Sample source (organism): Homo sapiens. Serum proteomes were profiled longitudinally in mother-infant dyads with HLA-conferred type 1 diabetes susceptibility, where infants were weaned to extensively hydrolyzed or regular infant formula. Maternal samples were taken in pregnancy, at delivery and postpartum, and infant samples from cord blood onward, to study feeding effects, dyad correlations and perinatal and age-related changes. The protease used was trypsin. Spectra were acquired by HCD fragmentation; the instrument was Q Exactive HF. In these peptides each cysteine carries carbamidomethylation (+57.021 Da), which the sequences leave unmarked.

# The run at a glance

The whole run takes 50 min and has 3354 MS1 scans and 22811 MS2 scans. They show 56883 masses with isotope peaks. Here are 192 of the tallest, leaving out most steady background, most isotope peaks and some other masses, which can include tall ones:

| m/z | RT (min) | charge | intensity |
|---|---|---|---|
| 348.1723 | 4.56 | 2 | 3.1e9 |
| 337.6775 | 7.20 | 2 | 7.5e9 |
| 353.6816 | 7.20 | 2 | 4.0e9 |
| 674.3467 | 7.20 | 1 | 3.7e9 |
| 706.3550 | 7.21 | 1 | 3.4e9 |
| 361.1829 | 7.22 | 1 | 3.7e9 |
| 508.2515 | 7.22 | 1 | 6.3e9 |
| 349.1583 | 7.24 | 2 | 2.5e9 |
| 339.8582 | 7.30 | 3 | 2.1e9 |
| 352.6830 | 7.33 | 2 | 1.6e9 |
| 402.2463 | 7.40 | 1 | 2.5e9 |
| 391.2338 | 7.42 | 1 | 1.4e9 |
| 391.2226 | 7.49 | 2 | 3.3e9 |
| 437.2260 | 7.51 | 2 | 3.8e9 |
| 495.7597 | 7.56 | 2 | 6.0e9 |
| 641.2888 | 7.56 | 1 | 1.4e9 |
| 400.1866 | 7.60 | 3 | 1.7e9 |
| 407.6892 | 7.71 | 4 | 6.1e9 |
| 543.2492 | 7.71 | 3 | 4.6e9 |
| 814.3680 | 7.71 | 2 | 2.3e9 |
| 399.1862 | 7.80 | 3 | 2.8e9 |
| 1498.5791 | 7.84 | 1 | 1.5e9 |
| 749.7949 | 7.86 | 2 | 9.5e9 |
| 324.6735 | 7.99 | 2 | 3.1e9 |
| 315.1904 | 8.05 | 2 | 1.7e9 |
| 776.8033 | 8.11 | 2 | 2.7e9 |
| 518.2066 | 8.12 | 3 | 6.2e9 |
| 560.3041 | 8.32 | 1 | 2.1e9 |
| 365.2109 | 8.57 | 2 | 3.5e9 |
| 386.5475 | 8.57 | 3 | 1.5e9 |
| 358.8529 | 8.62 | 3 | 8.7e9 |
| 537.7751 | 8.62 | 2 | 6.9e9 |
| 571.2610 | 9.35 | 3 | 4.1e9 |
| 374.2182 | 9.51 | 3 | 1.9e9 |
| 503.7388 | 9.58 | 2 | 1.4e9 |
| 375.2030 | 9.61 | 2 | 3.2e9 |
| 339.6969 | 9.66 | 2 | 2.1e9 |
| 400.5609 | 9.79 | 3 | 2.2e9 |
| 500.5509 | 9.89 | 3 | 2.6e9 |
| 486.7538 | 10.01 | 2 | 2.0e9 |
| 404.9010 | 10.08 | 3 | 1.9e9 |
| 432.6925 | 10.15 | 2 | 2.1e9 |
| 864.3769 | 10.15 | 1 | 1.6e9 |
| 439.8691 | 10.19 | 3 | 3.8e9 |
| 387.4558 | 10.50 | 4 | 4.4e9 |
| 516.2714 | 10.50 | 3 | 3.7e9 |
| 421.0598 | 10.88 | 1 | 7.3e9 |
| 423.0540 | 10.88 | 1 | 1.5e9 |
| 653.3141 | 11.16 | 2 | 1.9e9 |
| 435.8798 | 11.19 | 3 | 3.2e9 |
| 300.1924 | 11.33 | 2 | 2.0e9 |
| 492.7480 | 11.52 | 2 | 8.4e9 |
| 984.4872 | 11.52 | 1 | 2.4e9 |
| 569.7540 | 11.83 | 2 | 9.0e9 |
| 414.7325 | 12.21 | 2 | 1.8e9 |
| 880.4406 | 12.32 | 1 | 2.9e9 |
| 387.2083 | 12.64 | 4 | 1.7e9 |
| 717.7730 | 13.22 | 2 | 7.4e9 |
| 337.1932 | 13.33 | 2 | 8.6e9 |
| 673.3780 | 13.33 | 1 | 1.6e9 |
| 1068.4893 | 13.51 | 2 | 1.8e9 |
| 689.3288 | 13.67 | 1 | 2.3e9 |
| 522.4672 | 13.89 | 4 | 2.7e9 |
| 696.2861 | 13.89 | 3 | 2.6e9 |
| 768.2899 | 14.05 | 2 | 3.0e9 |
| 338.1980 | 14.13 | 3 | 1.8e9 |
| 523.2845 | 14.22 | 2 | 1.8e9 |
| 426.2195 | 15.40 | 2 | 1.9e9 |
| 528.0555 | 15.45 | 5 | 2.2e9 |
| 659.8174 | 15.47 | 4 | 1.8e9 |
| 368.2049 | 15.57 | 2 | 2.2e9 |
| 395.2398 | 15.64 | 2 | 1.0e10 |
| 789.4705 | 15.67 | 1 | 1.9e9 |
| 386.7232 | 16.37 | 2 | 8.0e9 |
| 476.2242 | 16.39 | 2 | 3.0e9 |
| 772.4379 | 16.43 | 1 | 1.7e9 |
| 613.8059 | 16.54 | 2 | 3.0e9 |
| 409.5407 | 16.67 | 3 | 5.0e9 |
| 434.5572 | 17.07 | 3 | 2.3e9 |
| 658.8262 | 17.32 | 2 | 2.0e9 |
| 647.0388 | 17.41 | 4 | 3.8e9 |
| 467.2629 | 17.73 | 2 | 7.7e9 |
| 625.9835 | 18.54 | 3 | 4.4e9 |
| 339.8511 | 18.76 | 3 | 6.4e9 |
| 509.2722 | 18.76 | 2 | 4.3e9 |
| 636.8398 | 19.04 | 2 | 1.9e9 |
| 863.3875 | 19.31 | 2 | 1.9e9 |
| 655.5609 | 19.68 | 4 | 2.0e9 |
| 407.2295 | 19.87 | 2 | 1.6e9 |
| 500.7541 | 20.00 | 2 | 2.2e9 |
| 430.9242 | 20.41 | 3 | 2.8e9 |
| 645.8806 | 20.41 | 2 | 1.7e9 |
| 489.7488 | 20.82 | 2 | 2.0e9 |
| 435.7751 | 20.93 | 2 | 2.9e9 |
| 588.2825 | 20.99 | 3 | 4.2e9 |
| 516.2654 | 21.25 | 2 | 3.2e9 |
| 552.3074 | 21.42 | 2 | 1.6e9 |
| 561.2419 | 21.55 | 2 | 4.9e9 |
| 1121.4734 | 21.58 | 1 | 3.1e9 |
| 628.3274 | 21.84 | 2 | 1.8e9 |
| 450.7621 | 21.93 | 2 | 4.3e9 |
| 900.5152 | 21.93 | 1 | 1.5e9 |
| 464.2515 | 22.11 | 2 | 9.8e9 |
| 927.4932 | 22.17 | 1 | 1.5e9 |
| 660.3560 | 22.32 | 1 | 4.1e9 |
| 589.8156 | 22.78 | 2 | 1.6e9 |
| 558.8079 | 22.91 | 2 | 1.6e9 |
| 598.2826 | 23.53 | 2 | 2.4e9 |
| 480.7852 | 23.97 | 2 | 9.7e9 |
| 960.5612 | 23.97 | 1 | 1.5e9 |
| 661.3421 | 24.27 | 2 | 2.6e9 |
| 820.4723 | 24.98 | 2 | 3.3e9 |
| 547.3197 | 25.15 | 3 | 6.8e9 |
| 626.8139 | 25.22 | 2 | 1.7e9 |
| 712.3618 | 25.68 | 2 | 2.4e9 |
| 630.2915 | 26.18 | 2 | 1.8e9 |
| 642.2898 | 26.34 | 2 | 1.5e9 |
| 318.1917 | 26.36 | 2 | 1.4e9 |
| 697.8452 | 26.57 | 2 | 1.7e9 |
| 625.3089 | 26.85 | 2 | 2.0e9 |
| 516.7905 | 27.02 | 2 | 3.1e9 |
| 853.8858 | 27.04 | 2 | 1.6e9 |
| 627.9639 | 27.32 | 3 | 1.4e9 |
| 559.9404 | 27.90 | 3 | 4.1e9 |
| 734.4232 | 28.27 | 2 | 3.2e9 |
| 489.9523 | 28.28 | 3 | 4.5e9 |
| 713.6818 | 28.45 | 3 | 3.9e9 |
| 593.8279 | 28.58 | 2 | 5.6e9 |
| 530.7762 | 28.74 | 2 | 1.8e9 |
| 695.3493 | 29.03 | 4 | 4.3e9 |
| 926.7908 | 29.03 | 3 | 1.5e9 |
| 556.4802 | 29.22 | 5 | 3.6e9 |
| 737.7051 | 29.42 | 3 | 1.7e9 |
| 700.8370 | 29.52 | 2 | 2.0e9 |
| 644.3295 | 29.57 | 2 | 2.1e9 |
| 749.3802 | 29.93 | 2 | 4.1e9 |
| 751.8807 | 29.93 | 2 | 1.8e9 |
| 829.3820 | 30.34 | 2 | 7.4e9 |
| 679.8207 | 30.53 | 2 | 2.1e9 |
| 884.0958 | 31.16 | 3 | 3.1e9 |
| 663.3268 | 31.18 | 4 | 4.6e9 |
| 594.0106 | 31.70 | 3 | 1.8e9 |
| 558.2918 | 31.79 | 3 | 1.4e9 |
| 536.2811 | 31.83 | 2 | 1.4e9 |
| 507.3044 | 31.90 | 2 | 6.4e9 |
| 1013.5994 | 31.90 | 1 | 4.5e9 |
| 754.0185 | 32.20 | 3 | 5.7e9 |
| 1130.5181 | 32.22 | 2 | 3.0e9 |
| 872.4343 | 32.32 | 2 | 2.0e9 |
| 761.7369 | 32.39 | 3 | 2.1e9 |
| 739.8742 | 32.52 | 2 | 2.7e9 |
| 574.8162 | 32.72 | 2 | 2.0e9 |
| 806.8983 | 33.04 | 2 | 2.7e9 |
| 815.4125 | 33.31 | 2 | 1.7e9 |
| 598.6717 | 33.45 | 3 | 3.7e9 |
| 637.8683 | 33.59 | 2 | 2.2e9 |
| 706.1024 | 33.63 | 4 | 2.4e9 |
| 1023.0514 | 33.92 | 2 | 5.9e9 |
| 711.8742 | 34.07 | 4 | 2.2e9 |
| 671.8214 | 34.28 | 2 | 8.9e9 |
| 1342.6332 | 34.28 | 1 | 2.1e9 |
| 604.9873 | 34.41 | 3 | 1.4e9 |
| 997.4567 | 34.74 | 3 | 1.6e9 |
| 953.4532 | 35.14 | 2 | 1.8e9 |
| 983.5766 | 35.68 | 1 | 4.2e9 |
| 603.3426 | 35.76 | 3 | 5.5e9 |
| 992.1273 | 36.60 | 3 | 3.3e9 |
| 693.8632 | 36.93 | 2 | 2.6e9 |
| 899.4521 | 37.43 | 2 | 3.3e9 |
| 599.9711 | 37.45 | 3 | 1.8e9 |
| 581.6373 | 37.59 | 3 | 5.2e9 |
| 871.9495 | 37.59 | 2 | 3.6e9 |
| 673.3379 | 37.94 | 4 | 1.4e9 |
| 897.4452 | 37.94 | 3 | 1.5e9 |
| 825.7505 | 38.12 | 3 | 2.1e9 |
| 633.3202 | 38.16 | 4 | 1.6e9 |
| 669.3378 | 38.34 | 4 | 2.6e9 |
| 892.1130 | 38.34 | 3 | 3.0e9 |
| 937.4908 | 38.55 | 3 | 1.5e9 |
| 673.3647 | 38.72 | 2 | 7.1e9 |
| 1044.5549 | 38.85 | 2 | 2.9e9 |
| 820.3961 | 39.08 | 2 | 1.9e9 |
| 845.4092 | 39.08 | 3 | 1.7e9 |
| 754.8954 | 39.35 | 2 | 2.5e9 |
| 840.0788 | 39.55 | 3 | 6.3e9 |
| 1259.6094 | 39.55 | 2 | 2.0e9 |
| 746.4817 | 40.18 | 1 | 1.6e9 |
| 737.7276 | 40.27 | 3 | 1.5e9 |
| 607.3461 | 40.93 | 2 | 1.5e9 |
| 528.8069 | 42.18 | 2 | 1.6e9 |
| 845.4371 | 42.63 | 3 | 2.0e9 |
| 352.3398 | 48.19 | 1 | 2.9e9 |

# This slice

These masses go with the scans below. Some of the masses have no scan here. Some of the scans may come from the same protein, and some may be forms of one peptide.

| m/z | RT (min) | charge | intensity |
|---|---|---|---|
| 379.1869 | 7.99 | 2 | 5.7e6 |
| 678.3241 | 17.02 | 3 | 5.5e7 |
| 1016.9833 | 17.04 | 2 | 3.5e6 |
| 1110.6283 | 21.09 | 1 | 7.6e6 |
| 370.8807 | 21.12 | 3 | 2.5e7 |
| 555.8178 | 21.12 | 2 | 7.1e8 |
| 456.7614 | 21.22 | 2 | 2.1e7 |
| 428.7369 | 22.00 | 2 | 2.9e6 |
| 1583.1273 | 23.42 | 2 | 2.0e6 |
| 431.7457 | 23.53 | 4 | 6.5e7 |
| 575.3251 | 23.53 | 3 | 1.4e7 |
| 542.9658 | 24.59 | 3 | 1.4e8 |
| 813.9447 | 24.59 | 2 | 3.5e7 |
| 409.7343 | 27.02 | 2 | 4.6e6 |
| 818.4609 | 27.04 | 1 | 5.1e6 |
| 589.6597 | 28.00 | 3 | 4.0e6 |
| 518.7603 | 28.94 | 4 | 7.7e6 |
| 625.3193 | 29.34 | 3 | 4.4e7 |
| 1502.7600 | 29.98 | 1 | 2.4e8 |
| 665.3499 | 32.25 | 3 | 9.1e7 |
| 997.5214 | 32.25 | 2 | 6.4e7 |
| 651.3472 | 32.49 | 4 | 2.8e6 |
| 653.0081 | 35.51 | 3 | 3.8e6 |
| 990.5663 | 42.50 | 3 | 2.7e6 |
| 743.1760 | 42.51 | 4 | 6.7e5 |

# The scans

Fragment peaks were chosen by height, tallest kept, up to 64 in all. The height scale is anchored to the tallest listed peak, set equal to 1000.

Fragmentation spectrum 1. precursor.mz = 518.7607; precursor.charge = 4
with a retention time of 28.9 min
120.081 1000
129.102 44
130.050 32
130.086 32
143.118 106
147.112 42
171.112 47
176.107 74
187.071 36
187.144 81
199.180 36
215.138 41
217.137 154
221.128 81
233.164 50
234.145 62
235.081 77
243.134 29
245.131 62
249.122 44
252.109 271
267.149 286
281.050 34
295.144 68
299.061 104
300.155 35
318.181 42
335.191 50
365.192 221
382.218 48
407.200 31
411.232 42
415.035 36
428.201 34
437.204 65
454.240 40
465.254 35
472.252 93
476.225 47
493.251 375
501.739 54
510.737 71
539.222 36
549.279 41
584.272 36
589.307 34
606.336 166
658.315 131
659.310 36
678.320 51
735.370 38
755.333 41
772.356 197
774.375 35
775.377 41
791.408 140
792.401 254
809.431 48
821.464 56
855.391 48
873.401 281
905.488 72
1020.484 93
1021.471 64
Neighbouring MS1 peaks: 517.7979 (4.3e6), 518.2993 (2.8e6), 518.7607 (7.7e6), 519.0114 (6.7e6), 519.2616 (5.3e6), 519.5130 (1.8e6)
Peak assignments: F immonium (120.081); y(1)-18 (129.102); y(1)-17 (130.086); int. GL-28 (143.118); y(1) (147.112); int. GL (171.112); int. EG (187.071); int. LE-28 (215.138); int. FT-28 (221.128); y(2) (234.145); b(2)-17 (235.081); int. LE (243.134); int. FT (249.122); b(2) (252.109); int. FF-28 (267.149); int. FF (295.144); int. LEG (300.155); int. GLF (318.181); y(3) (335.191); b(3) (365.192); y(8)-18(2+) (428.201); y(8)(2+) (437.204); y(4)-18 (454.240); a(4) (465.254); y(4) (472.252); b(4)-17 (476.225); b(4) (493.251); y(9)-18(2+) (501.739); y(9)(2+) (510.737); y(10)(2+) (584.272); b(5)-17 (589.307); b(5) (606.336); y(6) (658.315); b(6) (735.370); y(7)-17 (755.333); y(7) (772.356); b(7)-18 (774.375); b(7)-17 (775.377); b(7) (792.401); y(8)-18 (855.391); y(8) (873.401); b(8) (905.488); y(9) (1020.484)
Ranked matches:
1) NHLQLEGLFFTNGEHTSK: very strong

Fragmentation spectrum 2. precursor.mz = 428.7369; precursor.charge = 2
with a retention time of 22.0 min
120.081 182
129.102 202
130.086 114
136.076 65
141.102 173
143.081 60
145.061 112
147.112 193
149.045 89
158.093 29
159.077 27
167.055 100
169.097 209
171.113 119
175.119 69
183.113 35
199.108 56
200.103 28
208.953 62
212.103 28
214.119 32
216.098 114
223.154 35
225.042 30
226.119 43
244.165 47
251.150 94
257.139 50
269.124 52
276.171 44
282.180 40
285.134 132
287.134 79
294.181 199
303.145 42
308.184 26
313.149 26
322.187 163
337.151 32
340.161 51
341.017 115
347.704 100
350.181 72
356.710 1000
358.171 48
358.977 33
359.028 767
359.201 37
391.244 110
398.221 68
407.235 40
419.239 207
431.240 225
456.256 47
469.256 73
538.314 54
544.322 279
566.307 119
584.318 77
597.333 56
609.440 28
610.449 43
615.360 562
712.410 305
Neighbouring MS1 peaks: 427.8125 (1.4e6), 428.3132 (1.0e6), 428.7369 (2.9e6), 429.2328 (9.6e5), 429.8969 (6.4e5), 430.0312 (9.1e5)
Peak assignments: F immonium (120.081); y(1)-18 (129.102); y(1)-17 (130.086); int. PA-28 (141.102); b(1) (145.061); y(1) (147.112); int. PA (169.097); a(2) (214.119); int. LH-28 (223.154); int. LH (251.150); int. HF-28 (257.139); y(2)-18 (276.171); int. PAL (282.180); int. HF (285.134); y(2) (294.181); y(5)(2+) (308.184); b(3) (313.149); int. ALH (322.187); y(6)(2+) (356.710); int. LHF (398.221); int. PALH (419.239); y(3) (431.240); int. ALHF (469.256); y(4) (544.322); int. PALHF (566.307); y(5) (615.360); y(6) (712.410)
Ranked matches:
1) (+43.01)-TPALHFK: strong

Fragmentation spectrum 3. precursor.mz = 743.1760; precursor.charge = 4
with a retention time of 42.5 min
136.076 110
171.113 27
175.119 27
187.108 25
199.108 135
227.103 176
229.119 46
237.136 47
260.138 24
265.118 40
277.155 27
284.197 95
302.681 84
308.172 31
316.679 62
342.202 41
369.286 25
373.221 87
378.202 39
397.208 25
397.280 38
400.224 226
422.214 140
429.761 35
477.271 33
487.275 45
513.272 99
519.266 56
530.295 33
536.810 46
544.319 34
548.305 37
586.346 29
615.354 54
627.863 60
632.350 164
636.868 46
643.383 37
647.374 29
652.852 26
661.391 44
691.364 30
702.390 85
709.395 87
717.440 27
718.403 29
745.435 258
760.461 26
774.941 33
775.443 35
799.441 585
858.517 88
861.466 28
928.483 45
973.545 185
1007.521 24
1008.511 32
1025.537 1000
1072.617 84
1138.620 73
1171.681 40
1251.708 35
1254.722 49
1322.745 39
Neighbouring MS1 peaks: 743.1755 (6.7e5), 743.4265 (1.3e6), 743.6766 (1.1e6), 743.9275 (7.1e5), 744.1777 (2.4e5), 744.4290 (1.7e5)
Peak assignments: Y immonium (136.076); int. VA (171.113); y(1) (175.119); int. PE-28 (199.108); int. PE (227.103); int. ID (229.119); b(2) (237.136); b(5)(2+) (260.138); int. TY (265.118); int. YL (277.155); int. LVA (284.197); b(3) (308.172); b(6)(2+) (316.679); int. LID (342.202); b(7)(2+) (373.221); int. TYL (378.202); int. LVAL (397.280); y(7)(2+) (400.224); b(4) (422.214); b(8)(2+) (429.761); int. VTYL (477.271); b(9)(2+) (487.275); y(9)(2+) (513.272); b(5) (519.266); b(10)(2+) (536.810); y(4) (544.319); b(11)(2+) (586.346); y(5) (615.354); b(12)-18(2+) (627.863); b(6) (632.350); b(12)(2+) (636.868); y(6) (702.390); b(13)-18(2+) (709.395); a(7) (717.440); b(13)(2+) (718.403); b(7) (745.435); b(14)(2+) (774.941); b(14)(2+)+i (775.443); y(7) (799.441); b(8) (858.517); y(8) (928.483); b(9) (973.545); y(9)-18 (1007.521); y(9)-17 (1008.511); y(9) (1025.537); b(10) (1072.617); y(10) (1138.620); b(11) (1171.681); y(11) (1251.708); b(12)-18 (1254.722); y(12) (1322.745)
Ranked matches:
1) VHANPLLIDVVTYLVALIPEPSAQQLR: very strong

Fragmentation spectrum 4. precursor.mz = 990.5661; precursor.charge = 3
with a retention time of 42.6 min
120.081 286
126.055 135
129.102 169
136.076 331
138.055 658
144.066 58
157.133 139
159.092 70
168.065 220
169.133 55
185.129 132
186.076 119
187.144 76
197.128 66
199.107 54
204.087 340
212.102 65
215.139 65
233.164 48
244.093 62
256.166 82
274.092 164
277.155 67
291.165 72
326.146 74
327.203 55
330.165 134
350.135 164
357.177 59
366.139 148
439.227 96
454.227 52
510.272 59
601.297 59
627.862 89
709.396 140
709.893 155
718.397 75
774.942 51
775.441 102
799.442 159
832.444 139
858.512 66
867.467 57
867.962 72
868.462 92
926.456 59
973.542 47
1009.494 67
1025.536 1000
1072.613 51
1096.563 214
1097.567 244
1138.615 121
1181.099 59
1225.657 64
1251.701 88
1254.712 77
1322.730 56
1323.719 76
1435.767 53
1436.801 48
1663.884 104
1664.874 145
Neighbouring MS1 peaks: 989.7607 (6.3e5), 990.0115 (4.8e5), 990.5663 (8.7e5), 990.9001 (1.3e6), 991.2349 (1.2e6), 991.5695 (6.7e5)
The same neutral mass as scan 3, in a different charge state and at about the same time. Recurring here: that scan's b(10), b(13)(2+), b(14)(2+), y(7), y(9), y(10), y(11) and y(12).
Peak assignments: Y immonium (136.076); b(12)-18(2+) (627.862); b(13)-18(2+) (709.396); b(13)-17(2+) (709.893); b(13)(2+) (718.397); b(14)(2+) (774.942); y(7) (799.442); b(8) (858.512); b(9) (973.542); y(9) (1025.536); b(10) (1072.613); y(10) (1138.615); y(11) (1251.701); b(12)-18 (1254.712); y(12) (1322.730); b(13) (1435.767)
Ranked matches:
1) VHANPLLIDVVTYLVALIPEPSAQQLR: strong
Likely interfering peptide: AIAANEADAVTLDAGLVYDAYLAPNNLKPVVAEFYGSK (4+, m/z 989.26): b(2) (185.129); b(3) (256.166); y(3) (291.165); b(4) (327.203); y(4) (454.227); y(5) (601.297); b(10) (926.456); y(10) (1096.563)

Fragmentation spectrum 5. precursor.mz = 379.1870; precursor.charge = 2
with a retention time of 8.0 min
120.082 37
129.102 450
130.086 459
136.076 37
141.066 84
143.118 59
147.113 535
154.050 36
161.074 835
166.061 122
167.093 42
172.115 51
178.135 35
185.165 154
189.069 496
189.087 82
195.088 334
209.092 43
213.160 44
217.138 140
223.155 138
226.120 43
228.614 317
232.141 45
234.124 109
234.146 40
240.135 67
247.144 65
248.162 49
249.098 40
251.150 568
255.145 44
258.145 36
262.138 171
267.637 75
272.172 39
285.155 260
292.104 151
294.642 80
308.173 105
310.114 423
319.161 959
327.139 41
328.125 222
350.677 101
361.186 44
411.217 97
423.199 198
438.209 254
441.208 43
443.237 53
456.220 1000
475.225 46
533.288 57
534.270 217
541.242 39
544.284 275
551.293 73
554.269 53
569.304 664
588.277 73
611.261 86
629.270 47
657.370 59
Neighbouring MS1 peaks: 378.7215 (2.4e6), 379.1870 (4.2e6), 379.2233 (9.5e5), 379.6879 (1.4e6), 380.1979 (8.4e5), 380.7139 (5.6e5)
Peak assignments: y(1)-18 (129.102); y(1)-17 (130.086); y(1) (147.113); a(2) (161.074); int. HG-28 (167.093); b(2) (189.069); int. HG (195.088); int. LH-28 (223.155); y(4)(2+) (228.614); int. LH (251.150); y(2) (262.138); y(5)(2+) (285.155); int. LHG (308.173); int. HGD (310.114); y(3) (319.161); y(6)(2+) (350.677); int. LHGD (423.199); y(4)-18 (438.209); y(4) (456.220); y(5)-18 (551.293); y(5) (569.304); b(6) (611.261)
Ranked matches:
1) GMLHGDK: very strong

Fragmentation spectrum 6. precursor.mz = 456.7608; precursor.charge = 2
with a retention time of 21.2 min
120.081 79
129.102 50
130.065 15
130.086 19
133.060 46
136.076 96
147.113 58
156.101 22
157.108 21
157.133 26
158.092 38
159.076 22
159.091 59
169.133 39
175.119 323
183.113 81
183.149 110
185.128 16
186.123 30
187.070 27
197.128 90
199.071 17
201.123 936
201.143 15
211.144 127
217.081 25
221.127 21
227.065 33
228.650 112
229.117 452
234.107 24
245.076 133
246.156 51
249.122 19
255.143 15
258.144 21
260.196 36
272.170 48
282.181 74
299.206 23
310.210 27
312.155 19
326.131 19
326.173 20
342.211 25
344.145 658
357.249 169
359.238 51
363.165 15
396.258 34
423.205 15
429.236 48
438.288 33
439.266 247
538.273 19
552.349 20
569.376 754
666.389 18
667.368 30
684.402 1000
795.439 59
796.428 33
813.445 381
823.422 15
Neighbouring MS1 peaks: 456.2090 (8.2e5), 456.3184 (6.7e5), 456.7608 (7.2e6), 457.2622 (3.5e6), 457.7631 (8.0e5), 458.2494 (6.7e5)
Peak assignments: y(1)-18 (157.108); int. LA-28 (157.133); y(1)-17 (158.092); y(1) (175.119); int. IP-28 (183.149); int. LA (185.128); a(2) (201.123); int. IP (211.144); int. ED-28 (217.081); int. ED-18 (227.065); y(4)(2+) (228.650); b(2) (229.117); int. ED (245.076); y(2) (246.156); int. PLA (282.181); b(3)-18 (326.131); int. DIP (326.173); y(3)-17 (342.211); b(3) (344.145); y(3) (359.238); y(4)-17 (439.266); y(5)-17 (552.349); y(5) (569.376); y(6)-18 (666.389); b(6) (667.368); y(6) (684.402); y(7)-18 (795.439); y(7) (813.445)
Ranked matches:
1) VEDIPLAR: very strong

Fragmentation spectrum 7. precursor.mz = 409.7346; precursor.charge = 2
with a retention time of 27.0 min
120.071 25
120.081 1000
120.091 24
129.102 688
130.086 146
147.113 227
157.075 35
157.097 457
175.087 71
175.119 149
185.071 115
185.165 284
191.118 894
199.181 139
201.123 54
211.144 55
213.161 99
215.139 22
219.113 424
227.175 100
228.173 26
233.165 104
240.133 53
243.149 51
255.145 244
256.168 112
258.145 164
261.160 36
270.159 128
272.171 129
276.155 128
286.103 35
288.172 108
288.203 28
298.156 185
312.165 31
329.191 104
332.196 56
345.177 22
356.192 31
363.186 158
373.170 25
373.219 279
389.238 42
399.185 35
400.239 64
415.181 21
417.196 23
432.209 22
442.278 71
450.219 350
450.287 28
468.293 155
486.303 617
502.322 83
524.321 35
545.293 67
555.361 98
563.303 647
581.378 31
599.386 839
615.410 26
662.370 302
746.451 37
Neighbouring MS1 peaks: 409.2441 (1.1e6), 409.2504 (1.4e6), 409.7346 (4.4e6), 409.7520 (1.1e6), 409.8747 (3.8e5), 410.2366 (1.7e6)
Peak assignments: a(1) (129.102); y(1)-17 (130.086); y(1) (147.113); b(1) (157.097); a(2) (228.173); b(2) (256.168); y(2)-18 (258.145); y(2) (276.155); y(3)-18 (345.177); y(3) (363.186); int. LSSE (417.196); y(4)-18 (432.209); y(4) (450.219); y(5)-18 (545.293); y(5) (563.303); y(6) (662.370)
Ranked matches:
1) (+43.01)-LVLSSEK: strong

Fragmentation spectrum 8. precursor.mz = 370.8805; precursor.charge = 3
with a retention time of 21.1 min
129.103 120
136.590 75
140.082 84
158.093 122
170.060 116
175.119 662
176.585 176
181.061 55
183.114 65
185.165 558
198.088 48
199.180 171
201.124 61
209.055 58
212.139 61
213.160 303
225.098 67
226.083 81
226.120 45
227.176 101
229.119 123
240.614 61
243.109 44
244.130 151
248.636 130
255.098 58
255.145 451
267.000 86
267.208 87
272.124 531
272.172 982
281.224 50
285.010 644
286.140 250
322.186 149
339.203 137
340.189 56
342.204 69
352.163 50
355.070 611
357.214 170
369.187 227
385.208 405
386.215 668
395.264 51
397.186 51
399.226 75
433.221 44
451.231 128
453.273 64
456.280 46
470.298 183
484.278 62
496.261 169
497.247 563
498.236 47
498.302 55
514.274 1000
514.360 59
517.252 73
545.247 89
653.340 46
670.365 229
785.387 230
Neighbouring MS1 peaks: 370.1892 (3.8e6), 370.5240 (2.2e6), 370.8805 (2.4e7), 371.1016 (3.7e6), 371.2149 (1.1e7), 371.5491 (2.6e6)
Peak assignments: y(2)(2+) (136.590); y(1)-17 (158.093); y(1) (175.119); a(2) (185.165); int. LL-28 (199.180); int. LD-28 (201.124); b(2) (213.160); int. LL (227.176); int. LD (229.119); int. QN (243.109); y(2)-17 (255.145); int. DGV (272.124); y(2) (272.172); int. LDG (286.140); int. LLD (342.204); y(3)-17 (369.187); int. LDGV (385.208); y(3) (386.215); int. LLDG (399.226); y(4)-18 (496.261); y(4)-17 (497.247); y(4) (514.274); y(6)-17 (653.340); y(6) (670.365); y(7) (785.387)
Ranked matches:
1) VLLDGVQNPR: very strong

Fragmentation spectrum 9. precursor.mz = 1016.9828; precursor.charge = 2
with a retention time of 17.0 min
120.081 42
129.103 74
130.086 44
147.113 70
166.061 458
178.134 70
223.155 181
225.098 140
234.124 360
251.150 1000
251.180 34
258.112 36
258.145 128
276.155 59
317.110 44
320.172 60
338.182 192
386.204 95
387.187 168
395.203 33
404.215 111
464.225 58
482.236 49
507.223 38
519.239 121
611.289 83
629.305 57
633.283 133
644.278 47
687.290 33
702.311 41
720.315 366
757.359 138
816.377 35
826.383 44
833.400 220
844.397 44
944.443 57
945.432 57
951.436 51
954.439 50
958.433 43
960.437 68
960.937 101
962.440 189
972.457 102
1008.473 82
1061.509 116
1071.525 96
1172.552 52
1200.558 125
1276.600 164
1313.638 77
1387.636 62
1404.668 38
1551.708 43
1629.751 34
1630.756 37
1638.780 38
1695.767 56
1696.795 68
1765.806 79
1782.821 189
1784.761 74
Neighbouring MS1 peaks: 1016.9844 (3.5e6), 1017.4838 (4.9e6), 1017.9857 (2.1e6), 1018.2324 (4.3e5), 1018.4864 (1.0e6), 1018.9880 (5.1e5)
Peak assignments: F immonium (120.081); y(1)-18 (129.103); y(1)-17 (130.086); y(1) (147.113); a(2) (223.155); int. HS (225.098); b(2) (251.150); y(2)-18 (258.145); y(2) (276.155); int. SND (317.110); b(3)-18 (320.172); b(3) (338.182); y(3)-18 (386.204); y(3)-17 (387.187); b(4) (395.203); y(3) (404.215); b(5)-18 (464.225); b(5) (482.236); y(4) (519.239); b(6)-18 (611.289); b(6) (629.305); y(5) (633.283); y(6)-18 (702.311); y(6) (720.315); b(7) (757.359); y(7)-17 (816.377); b(8)-18 (826.383); y(7) (833.400); b(8) (844.397); y(8)-18 (944.443); y(17)-18(2+) (951.436); b(9)-18 (954.439); y(17)(2+) (960.437); y(17)(2+)+i (960.937); y(8) (962.440); b(9) (972.457); precursor-17(2+) (1008.473); y(9) (1061.509); b(10) (1071.525); y(10)-17 (1172.552); b(11) (1200.558); y(11) (1276.600); b(12) (1313.638); y(12)-17 (1387.636); y(12) (1404.668); y(13) (1551.708); b(15) (1629.751); b(15)+i (1630.756); y(14) (1638.780); y(15) (1695.767); y(16)-17 (1765.806); y(16) (1782.821)
Ranked matches:
1) IHSGSFQSQVELSNDQEK: very strong

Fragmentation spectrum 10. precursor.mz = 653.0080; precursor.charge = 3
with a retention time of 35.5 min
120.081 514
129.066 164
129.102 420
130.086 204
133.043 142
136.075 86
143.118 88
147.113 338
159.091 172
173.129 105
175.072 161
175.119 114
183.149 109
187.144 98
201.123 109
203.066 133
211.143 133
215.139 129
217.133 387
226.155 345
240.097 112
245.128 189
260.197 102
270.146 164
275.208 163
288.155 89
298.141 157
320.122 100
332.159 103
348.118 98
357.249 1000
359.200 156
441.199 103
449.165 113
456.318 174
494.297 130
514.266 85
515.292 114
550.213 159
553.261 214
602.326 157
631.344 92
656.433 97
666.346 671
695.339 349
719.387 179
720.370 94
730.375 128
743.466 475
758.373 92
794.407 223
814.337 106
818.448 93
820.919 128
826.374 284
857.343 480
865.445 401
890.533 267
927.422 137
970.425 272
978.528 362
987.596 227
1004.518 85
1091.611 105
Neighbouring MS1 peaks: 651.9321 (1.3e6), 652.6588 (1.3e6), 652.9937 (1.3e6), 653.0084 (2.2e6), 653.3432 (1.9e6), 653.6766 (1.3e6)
Peak assignments: F immonium (120.081); y(1)-18 (129.102); y(1)-17 (130.086); C(cam) immonium (133.043); y(1) (147.113); y(2) (260.197); int. STV-18 (270.146); int. STV (288.155); int. PFS (332.159); y(3) (357.249); int. PDDL (441.199); y(4) (456.318); y(9)(2+) (494.297); int. PKPDD (553.261); int. PFSTVV (631.344); y(6) (656.433); int. PKPDDL (666.346); y(7) (743.466); y(15)-17(2+) (818.448); b(7) (857.343); y(8) (890.533); b(8) (970.425); y(9) (987.596)
Ranked matches:
1) (+43.01)-TCPKPDDLPFSTVVPLK: moderate

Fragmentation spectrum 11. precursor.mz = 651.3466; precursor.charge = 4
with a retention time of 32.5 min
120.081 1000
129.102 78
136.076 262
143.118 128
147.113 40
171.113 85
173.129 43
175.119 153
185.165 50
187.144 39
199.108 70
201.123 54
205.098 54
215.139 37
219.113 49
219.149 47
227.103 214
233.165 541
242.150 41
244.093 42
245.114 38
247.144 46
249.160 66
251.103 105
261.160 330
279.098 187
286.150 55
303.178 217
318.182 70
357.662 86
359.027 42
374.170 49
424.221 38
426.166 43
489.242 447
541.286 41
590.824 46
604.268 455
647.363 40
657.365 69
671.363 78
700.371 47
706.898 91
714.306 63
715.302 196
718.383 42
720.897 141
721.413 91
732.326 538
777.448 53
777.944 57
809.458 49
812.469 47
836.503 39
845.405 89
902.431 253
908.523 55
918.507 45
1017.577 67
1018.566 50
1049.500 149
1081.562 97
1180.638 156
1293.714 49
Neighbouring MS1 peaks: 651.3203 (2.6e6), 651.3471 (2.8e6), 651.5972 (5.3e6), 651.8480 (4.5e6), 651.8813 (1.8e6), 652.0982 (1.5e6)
Peak assignments: F immonium (120.081); Y immonium (136.076); int. GI-28 (143.118); int. GI (171.113); y(1) (175.119); int. FG (205.098); int. AF (219.113); int. FV-28 (219.149); a(2) (233.165); int. IQ (242.150); int. QD (244.093); int. FV (247.144); b(2) (261.160); y(2)-17 (286.150); y(2) (303.178); int. AFV (318.182); y(6)-18(2+) (357.662); b(3) (424.221); y(4) (489.242); y(5) (604.268); b(12)(2+) (671.363); y(6)-17 (715.302); b(13)(2+) (720.897); y(6) (732.326); b(7) (836.503); y(7) (845.405); y(8) (902.431); y(9) (1049.500); y(20)-17(2+) (1081.562)
Ranked matches:
1) FLYGKKVEGTAFVIFGIQDGEQR: very strong

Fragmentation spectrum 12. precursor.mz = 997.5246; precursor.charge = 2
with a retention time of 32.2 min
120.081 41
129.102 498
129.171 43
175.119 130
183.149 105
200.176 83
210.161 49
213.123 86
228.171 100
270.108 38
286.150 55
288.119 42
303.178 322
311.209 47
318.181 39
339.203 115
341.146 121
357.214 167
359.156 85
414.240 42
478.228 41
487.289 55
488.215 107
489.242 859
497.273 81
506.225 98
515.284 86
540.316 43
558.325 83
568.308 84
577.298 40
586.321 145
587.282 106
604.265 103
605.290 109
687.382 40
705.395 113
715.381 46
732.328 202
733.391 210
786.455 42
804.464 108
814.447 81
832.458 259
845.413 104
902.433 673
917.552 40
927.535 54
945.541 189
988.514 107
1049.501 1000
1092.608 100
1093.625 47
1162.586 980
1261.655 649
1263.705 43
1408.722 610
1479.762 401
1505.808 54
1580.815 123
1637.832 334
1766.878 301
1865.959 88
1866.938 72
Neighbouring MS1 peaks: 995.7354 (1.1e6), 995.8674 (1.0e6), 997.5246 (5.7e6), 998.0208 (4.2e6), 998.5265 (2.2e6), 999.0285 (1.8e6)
Against scan 11, the neutral mass is about 608.32 Da lighter. Recurring here: scan 11's y(1), y(2), y(4), y(5), y(6), y(7), y(8) and y(9).
Peak assignments: F immonium (120.081); y(1) (175.119); a(2) (200.176); b(2)-18 (210.161); b(2) (228.171); int. EGT-18 (270.108); y(2)-17 (286.150); int. EGT (288.119); y(2) (303.178); int. AFV (318.181); b(3)-18 (339.203); b(3) (357.214); int. EGTA (359.156); b(4) (414.240); a(5) (487.289); y(4) (489.242); b(5)-18 (497.273); b(5) (515.284); a(6) (558.325); b(6)-18 (568.308); b(6) (586.321); y(5) (604.265); b(13)-17(2+) (687.382); a(7) (705.395); b(7)-18 (715.381); y(6) (732.328); b(7) (733.391); a(8) (804.464); b(8)-18 (814.447); b(8) (832.458); y(7) (845.413); y(8) (902.433); a(9) (917.552); b(9)-18 (927.535); b(9) (945.541); precursor-18(2+) (988.514); y(9) (1049.501); b(10) (1092.608); y(10) (1162.586); y(11) (1261.655); y(12) (1408.722); y(13) (1479.762); b(14) (1505.808); y(14) (1580.815); y(15) (1637.832); y(16) (1766.878)
Ranked matches:
1) KVEGTAFVIFGIQDGEQR: very strong

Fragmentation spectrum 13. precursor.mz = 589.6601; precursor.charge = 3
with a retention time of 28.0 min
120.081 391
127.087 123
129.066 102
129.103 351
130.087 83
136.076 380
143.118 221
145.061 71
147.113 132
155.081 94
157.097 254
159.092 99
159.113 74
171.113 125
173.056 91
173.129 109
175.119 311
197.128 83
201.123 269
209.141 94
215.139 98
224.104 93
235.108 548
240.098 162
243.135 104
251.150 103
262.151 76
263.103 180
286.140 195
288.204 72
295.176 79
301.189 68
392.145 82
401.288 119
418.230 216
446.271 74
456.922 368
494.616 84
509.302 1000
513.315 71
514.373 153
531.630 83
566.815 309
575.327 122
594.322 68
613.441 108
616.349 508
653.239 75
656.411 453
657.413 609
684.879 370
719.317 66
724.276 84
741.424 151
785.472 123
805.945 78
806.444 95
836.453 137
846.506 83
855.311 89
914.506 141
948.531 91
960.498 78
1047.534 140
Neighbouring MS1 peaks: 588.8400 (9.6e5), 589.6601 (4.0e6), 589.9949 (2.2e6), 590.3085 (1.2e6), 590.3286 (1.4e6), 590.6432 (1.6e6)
Peak assignments: a(1) (129.103); b(1) (157.097); y(1) (175.119); b(2) (286.140); y(2) (288.204); y(12)(3+) (456.922); y(13)(3+) (494.616); y(9)(2+) (509.302); y(4) (513.315); y(10)(2+) (566.815); y(11)(2+) (616.349); y(12)(2+) (684.879); y(13)(2+) (741.424); y(14)(2+) (805.945); y(14)(2+)+i (806.444)
Ranked matches:
1) (+43.01)-LELHVDGPPPRPQLR: strong

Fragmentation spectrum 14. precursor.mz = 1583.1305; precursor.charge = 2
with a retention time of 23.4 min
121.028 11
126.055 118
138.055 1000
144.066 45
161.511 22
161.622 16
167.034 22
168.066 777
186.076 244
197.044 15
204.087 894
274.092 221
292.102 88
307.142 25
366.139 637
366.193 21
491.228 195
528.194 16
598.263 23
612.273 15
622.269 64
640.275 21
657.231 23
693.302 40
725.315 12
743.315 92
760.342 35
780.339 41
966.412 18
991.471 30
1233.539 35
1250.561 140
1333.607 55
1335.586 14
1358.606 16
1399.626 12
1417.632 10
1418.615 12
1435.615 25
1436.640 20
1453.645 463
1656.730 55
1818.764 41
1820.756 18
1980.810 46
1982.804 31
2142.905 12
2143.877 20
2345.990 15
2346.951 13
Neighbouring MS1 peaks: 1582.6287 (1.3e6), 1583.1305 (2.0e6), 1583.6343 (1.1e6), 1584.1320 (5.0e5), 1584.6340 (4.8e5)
Peak assignments: oxonium HexNAc fragment (138.055); oxonium HexNAc fragment (144.066); oxonium HexNAc-2H2O (168.066); oxonium HexNAc-H2O (186.076); oxonium HexNAc (204.087); oxonium NeuAc-H2O (274.092); oxonium NeuAc (292.102); y(2) (307.142); oxonium HexHexNAc (366.139); y(4) (491.228); oxonium Hex2HexNAc (528.194); b(6)-17 (612.273); y(5) (622.269); oxonium HexHexNAcNeuAc (657.231); y(6) (693.302); b(7)-17 (743.315); b(7) (760.342); y(7) (780.339); y(8) (966.412); Y0 (1250.561); Y1 (1453.645); Y2 (1656.730); Y3 (1818.764); Y4 (1980.810); Y5 (2142.905)
Ranked matches:
1) LGN(+1913.68)WSAMPSCK as its M+1 isotope: strong

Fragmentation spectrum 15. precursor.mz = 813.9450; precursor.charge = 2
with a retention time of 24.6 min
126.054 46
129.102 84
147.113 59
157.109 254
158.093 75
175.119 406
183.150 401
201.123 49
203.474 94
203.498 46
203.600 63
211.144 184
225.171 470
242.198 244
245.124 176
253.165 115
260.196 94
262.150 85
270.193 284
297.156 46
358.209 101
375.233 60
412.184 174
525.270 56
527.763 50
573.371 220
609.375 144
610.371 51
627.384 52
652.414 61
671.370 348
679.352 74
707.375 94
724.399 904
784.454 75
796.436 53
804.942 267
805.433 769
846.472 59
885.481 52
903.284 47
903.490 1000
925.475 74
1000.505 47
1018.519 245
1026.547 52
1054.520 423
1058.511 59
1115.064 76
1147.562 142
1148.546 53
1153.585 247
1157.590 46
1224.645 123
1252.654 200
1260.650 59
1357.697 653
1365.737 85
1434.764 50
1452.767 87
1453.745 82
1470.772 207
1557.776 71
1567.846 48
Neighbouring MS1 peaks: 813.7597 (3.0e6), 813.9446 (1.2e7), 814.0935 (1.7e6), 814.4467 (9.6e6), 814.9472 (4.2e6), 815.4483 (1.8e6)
Peak assignments: y(1)-18 (157.109); y(1)-17 (158.093); y(1) (175.119); int. IP-28 (183.150); int. LS (201.123); int. IP (211.144); a(2) (242.198); y(2)-17 (245.124); b(2)-17 (253.165); y(2) (262.150); b(2) (270.193); y(3)-17 (358.209); y(3) (375.233); b(10)(2+) (527.763); y(5) (573.371); b(5) (609.375); y(13)(2+) (679.352); b(6)-17 (707.375); b(6) (724.399); precursor-18(2+) (804.942); precursor-17(2+) (805.433); y(8) (846.472); y(9)-18 (885.481); y(9) (903.490); b(9) (925.475); y(10)-18 (1000.505); y(10) (1018.519); b(10) (1054.520); y(11) (1147.562); b(11) (1153.585); b(12) (1252.654); y(12) (1260.650); y(13) (1357.697); b(13) (1365.737); b(14)-18 (1434.764); b(14) (1452.767); y(14)-17 (1453.745); y(14) (1470.772)
Ranked matches:
1) RIPIEDGSGEVVLSR: very strong

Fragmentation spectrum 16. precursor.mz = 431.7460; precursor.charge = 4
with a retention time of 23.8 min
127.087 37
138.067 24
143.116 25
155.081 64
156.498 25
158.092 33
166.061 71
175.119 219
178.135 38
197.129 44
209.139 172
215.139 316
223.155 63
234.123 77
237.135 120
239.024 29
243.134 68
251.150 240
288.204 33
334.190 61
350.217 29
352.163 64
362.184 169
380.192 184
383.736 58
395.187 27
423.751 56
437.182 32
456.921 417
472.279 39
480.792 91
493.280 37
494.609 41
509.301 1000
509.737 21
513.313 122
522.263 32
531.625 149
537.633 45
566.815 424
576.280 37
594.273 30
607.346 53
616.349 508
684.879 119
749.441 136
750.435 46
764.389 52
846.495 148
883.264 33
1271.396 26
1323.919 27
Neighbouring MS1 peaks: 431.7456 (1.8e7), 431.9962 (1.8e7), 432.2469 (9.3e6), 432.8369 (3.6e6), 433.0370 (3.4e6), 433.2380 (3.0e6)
Relative to scan 13, the neutral mass is about 43.00 Da lighter. Recurring here: scan 13's y(2), y(4), y(9)(2+), y(10)(2+), y(11)(2+), y(12)(2+), y(12)(3+) and y(13)(3+). Shifted by that mass: that scan's b(2) to 243.134.
Peak assignments: int. GP-28 (127.087); int. GP (155.081); y(1)-17 (158.092); y(1) (175.119); int. HV-28 (209.139); a(2) (215.139); int. LH-28 (223.155); int. HV (237.135); b(2) (243.134); int. LH (251.150); y(2) (288.204); int. LHV (350.217); int. HVD (352.163); int. ELH-18 (362.184); int. ELH (380.192); y(6)(2+) (383.736); y(7)-17(2+) (423.751); y(12)(3+) (456.921); y(8)-17(2+) (472.279); y(8)(2+) (480.792); b(4) (493.280); y(13)(3+) (494.609); y(9)(2+) (509.301); y(4) (513.313); y(14)(3+) (537.633); y(10)(2+) (566.815); y(11)-18(2+) (607.346); y(11)(2+) (616.349); y(12)(2+) (684.879); y(6)-17 (749.441); b(7) (764.389); y(7)-17 (846.495)
Ranked matches:
1) LELHVDGPPPRPQLR: very strong

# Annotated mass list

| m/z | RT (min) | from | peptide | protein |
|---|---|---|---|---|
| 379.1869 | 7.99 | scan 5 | GMLHGDK | APOH |
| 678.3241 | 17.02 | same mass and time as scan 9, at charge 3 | IHSGSFQSQVELSNDQEK | APOB |
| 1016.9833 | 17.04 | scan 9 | IHSGSFQSQVELSNDQEK | APOB |
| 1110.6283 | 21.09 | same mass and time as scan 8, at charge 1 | VLLDGVQNPR | C3 |
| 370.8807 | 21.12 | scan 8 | VLLDGVQNPR | C3 |
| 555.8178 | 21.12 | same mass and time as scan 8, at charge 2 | VLLDGVQNPR | C3 |
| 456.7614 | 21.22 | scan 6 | VEDIPLAR | APOB |
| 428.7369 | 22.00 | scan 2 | (+43.01)-TPALHFK | APOB |
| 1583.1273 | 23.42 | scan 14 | LGN(+1913.68)WSAMPSCK as its M+1 isotope | APOH |
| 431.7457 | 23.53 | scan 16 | LELHVDGPPPRPQLR | A1BG |
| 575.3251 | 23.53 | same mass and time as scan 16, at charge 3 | LELHVDGPPPRPQLR | A1BG |
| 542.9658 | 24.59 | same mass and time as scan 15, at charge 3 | RIPIEDGSGEVVLSR | C3 |
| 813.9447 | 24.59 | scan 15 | RIPIEDGSGEVVLSR | C3 |
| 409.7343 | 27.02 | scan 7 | (+43.01)-LVLSSEK | C3 (or a close relative) |
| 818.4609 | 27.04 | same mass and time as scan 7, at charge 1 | (+43.01)-LVLSSEK | C3 (or a close relative) |
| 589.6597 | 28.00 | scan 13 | (+43.01)-LELHVDGPPPRPQLR | A1BG |
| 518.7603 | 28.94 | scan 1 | NHLQLEGLFFTNGEHTSK | APOB |
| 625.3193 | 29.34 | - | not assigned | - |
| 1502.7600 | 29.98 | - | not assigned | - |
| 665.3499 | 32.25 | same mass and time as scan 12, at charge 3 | KVEGTAFVIFGIQDGEQR | C3 |
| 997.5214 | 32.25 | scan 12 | KVEGTAFVIFGIQDGEQR | C3 |
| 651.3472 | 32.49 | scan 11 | FLYGKKVEGTAFVIFGIQDGEQR | C3 |
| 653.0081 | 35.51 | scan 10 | (+43.01)-TCPKPDDLPFSTVVPLK (uncertain) | APOH, if the peptide is right |
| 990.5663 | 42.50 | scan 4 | VHANPLLIDVVTYLVALIPEPSAQQLR | APOB |
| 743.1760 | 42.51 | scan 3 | VHANPLLIDVVTYLVALIPEPSAQQLR | APOB |

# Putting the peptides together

- Scans 1, 2, 3, 4, 6 and 9: 5 peptides of Apolipoprotein B-100 (APOB, P04114). These scans cover residues 401-427, 1318-1324, 2698-2705, 3569-3586 and 3639-3656 of its 4563 residues.
- Scans 5 and 14: 2 peptides of Beta-2-glycoprotein 1 (APOH, P02749). These scans cover residues 251-261 and 289-295 of its 345 residues. Scan 10 may belong here too.
- Scans 7, 8, 11, 12 and 15: 5 peptides of Complement C3 (C3, P01024). These scans cover residues 67-73, 259-281, 290-304 and 306-315 of its 1663 residues. 1 of the peptides could also come from a close relative.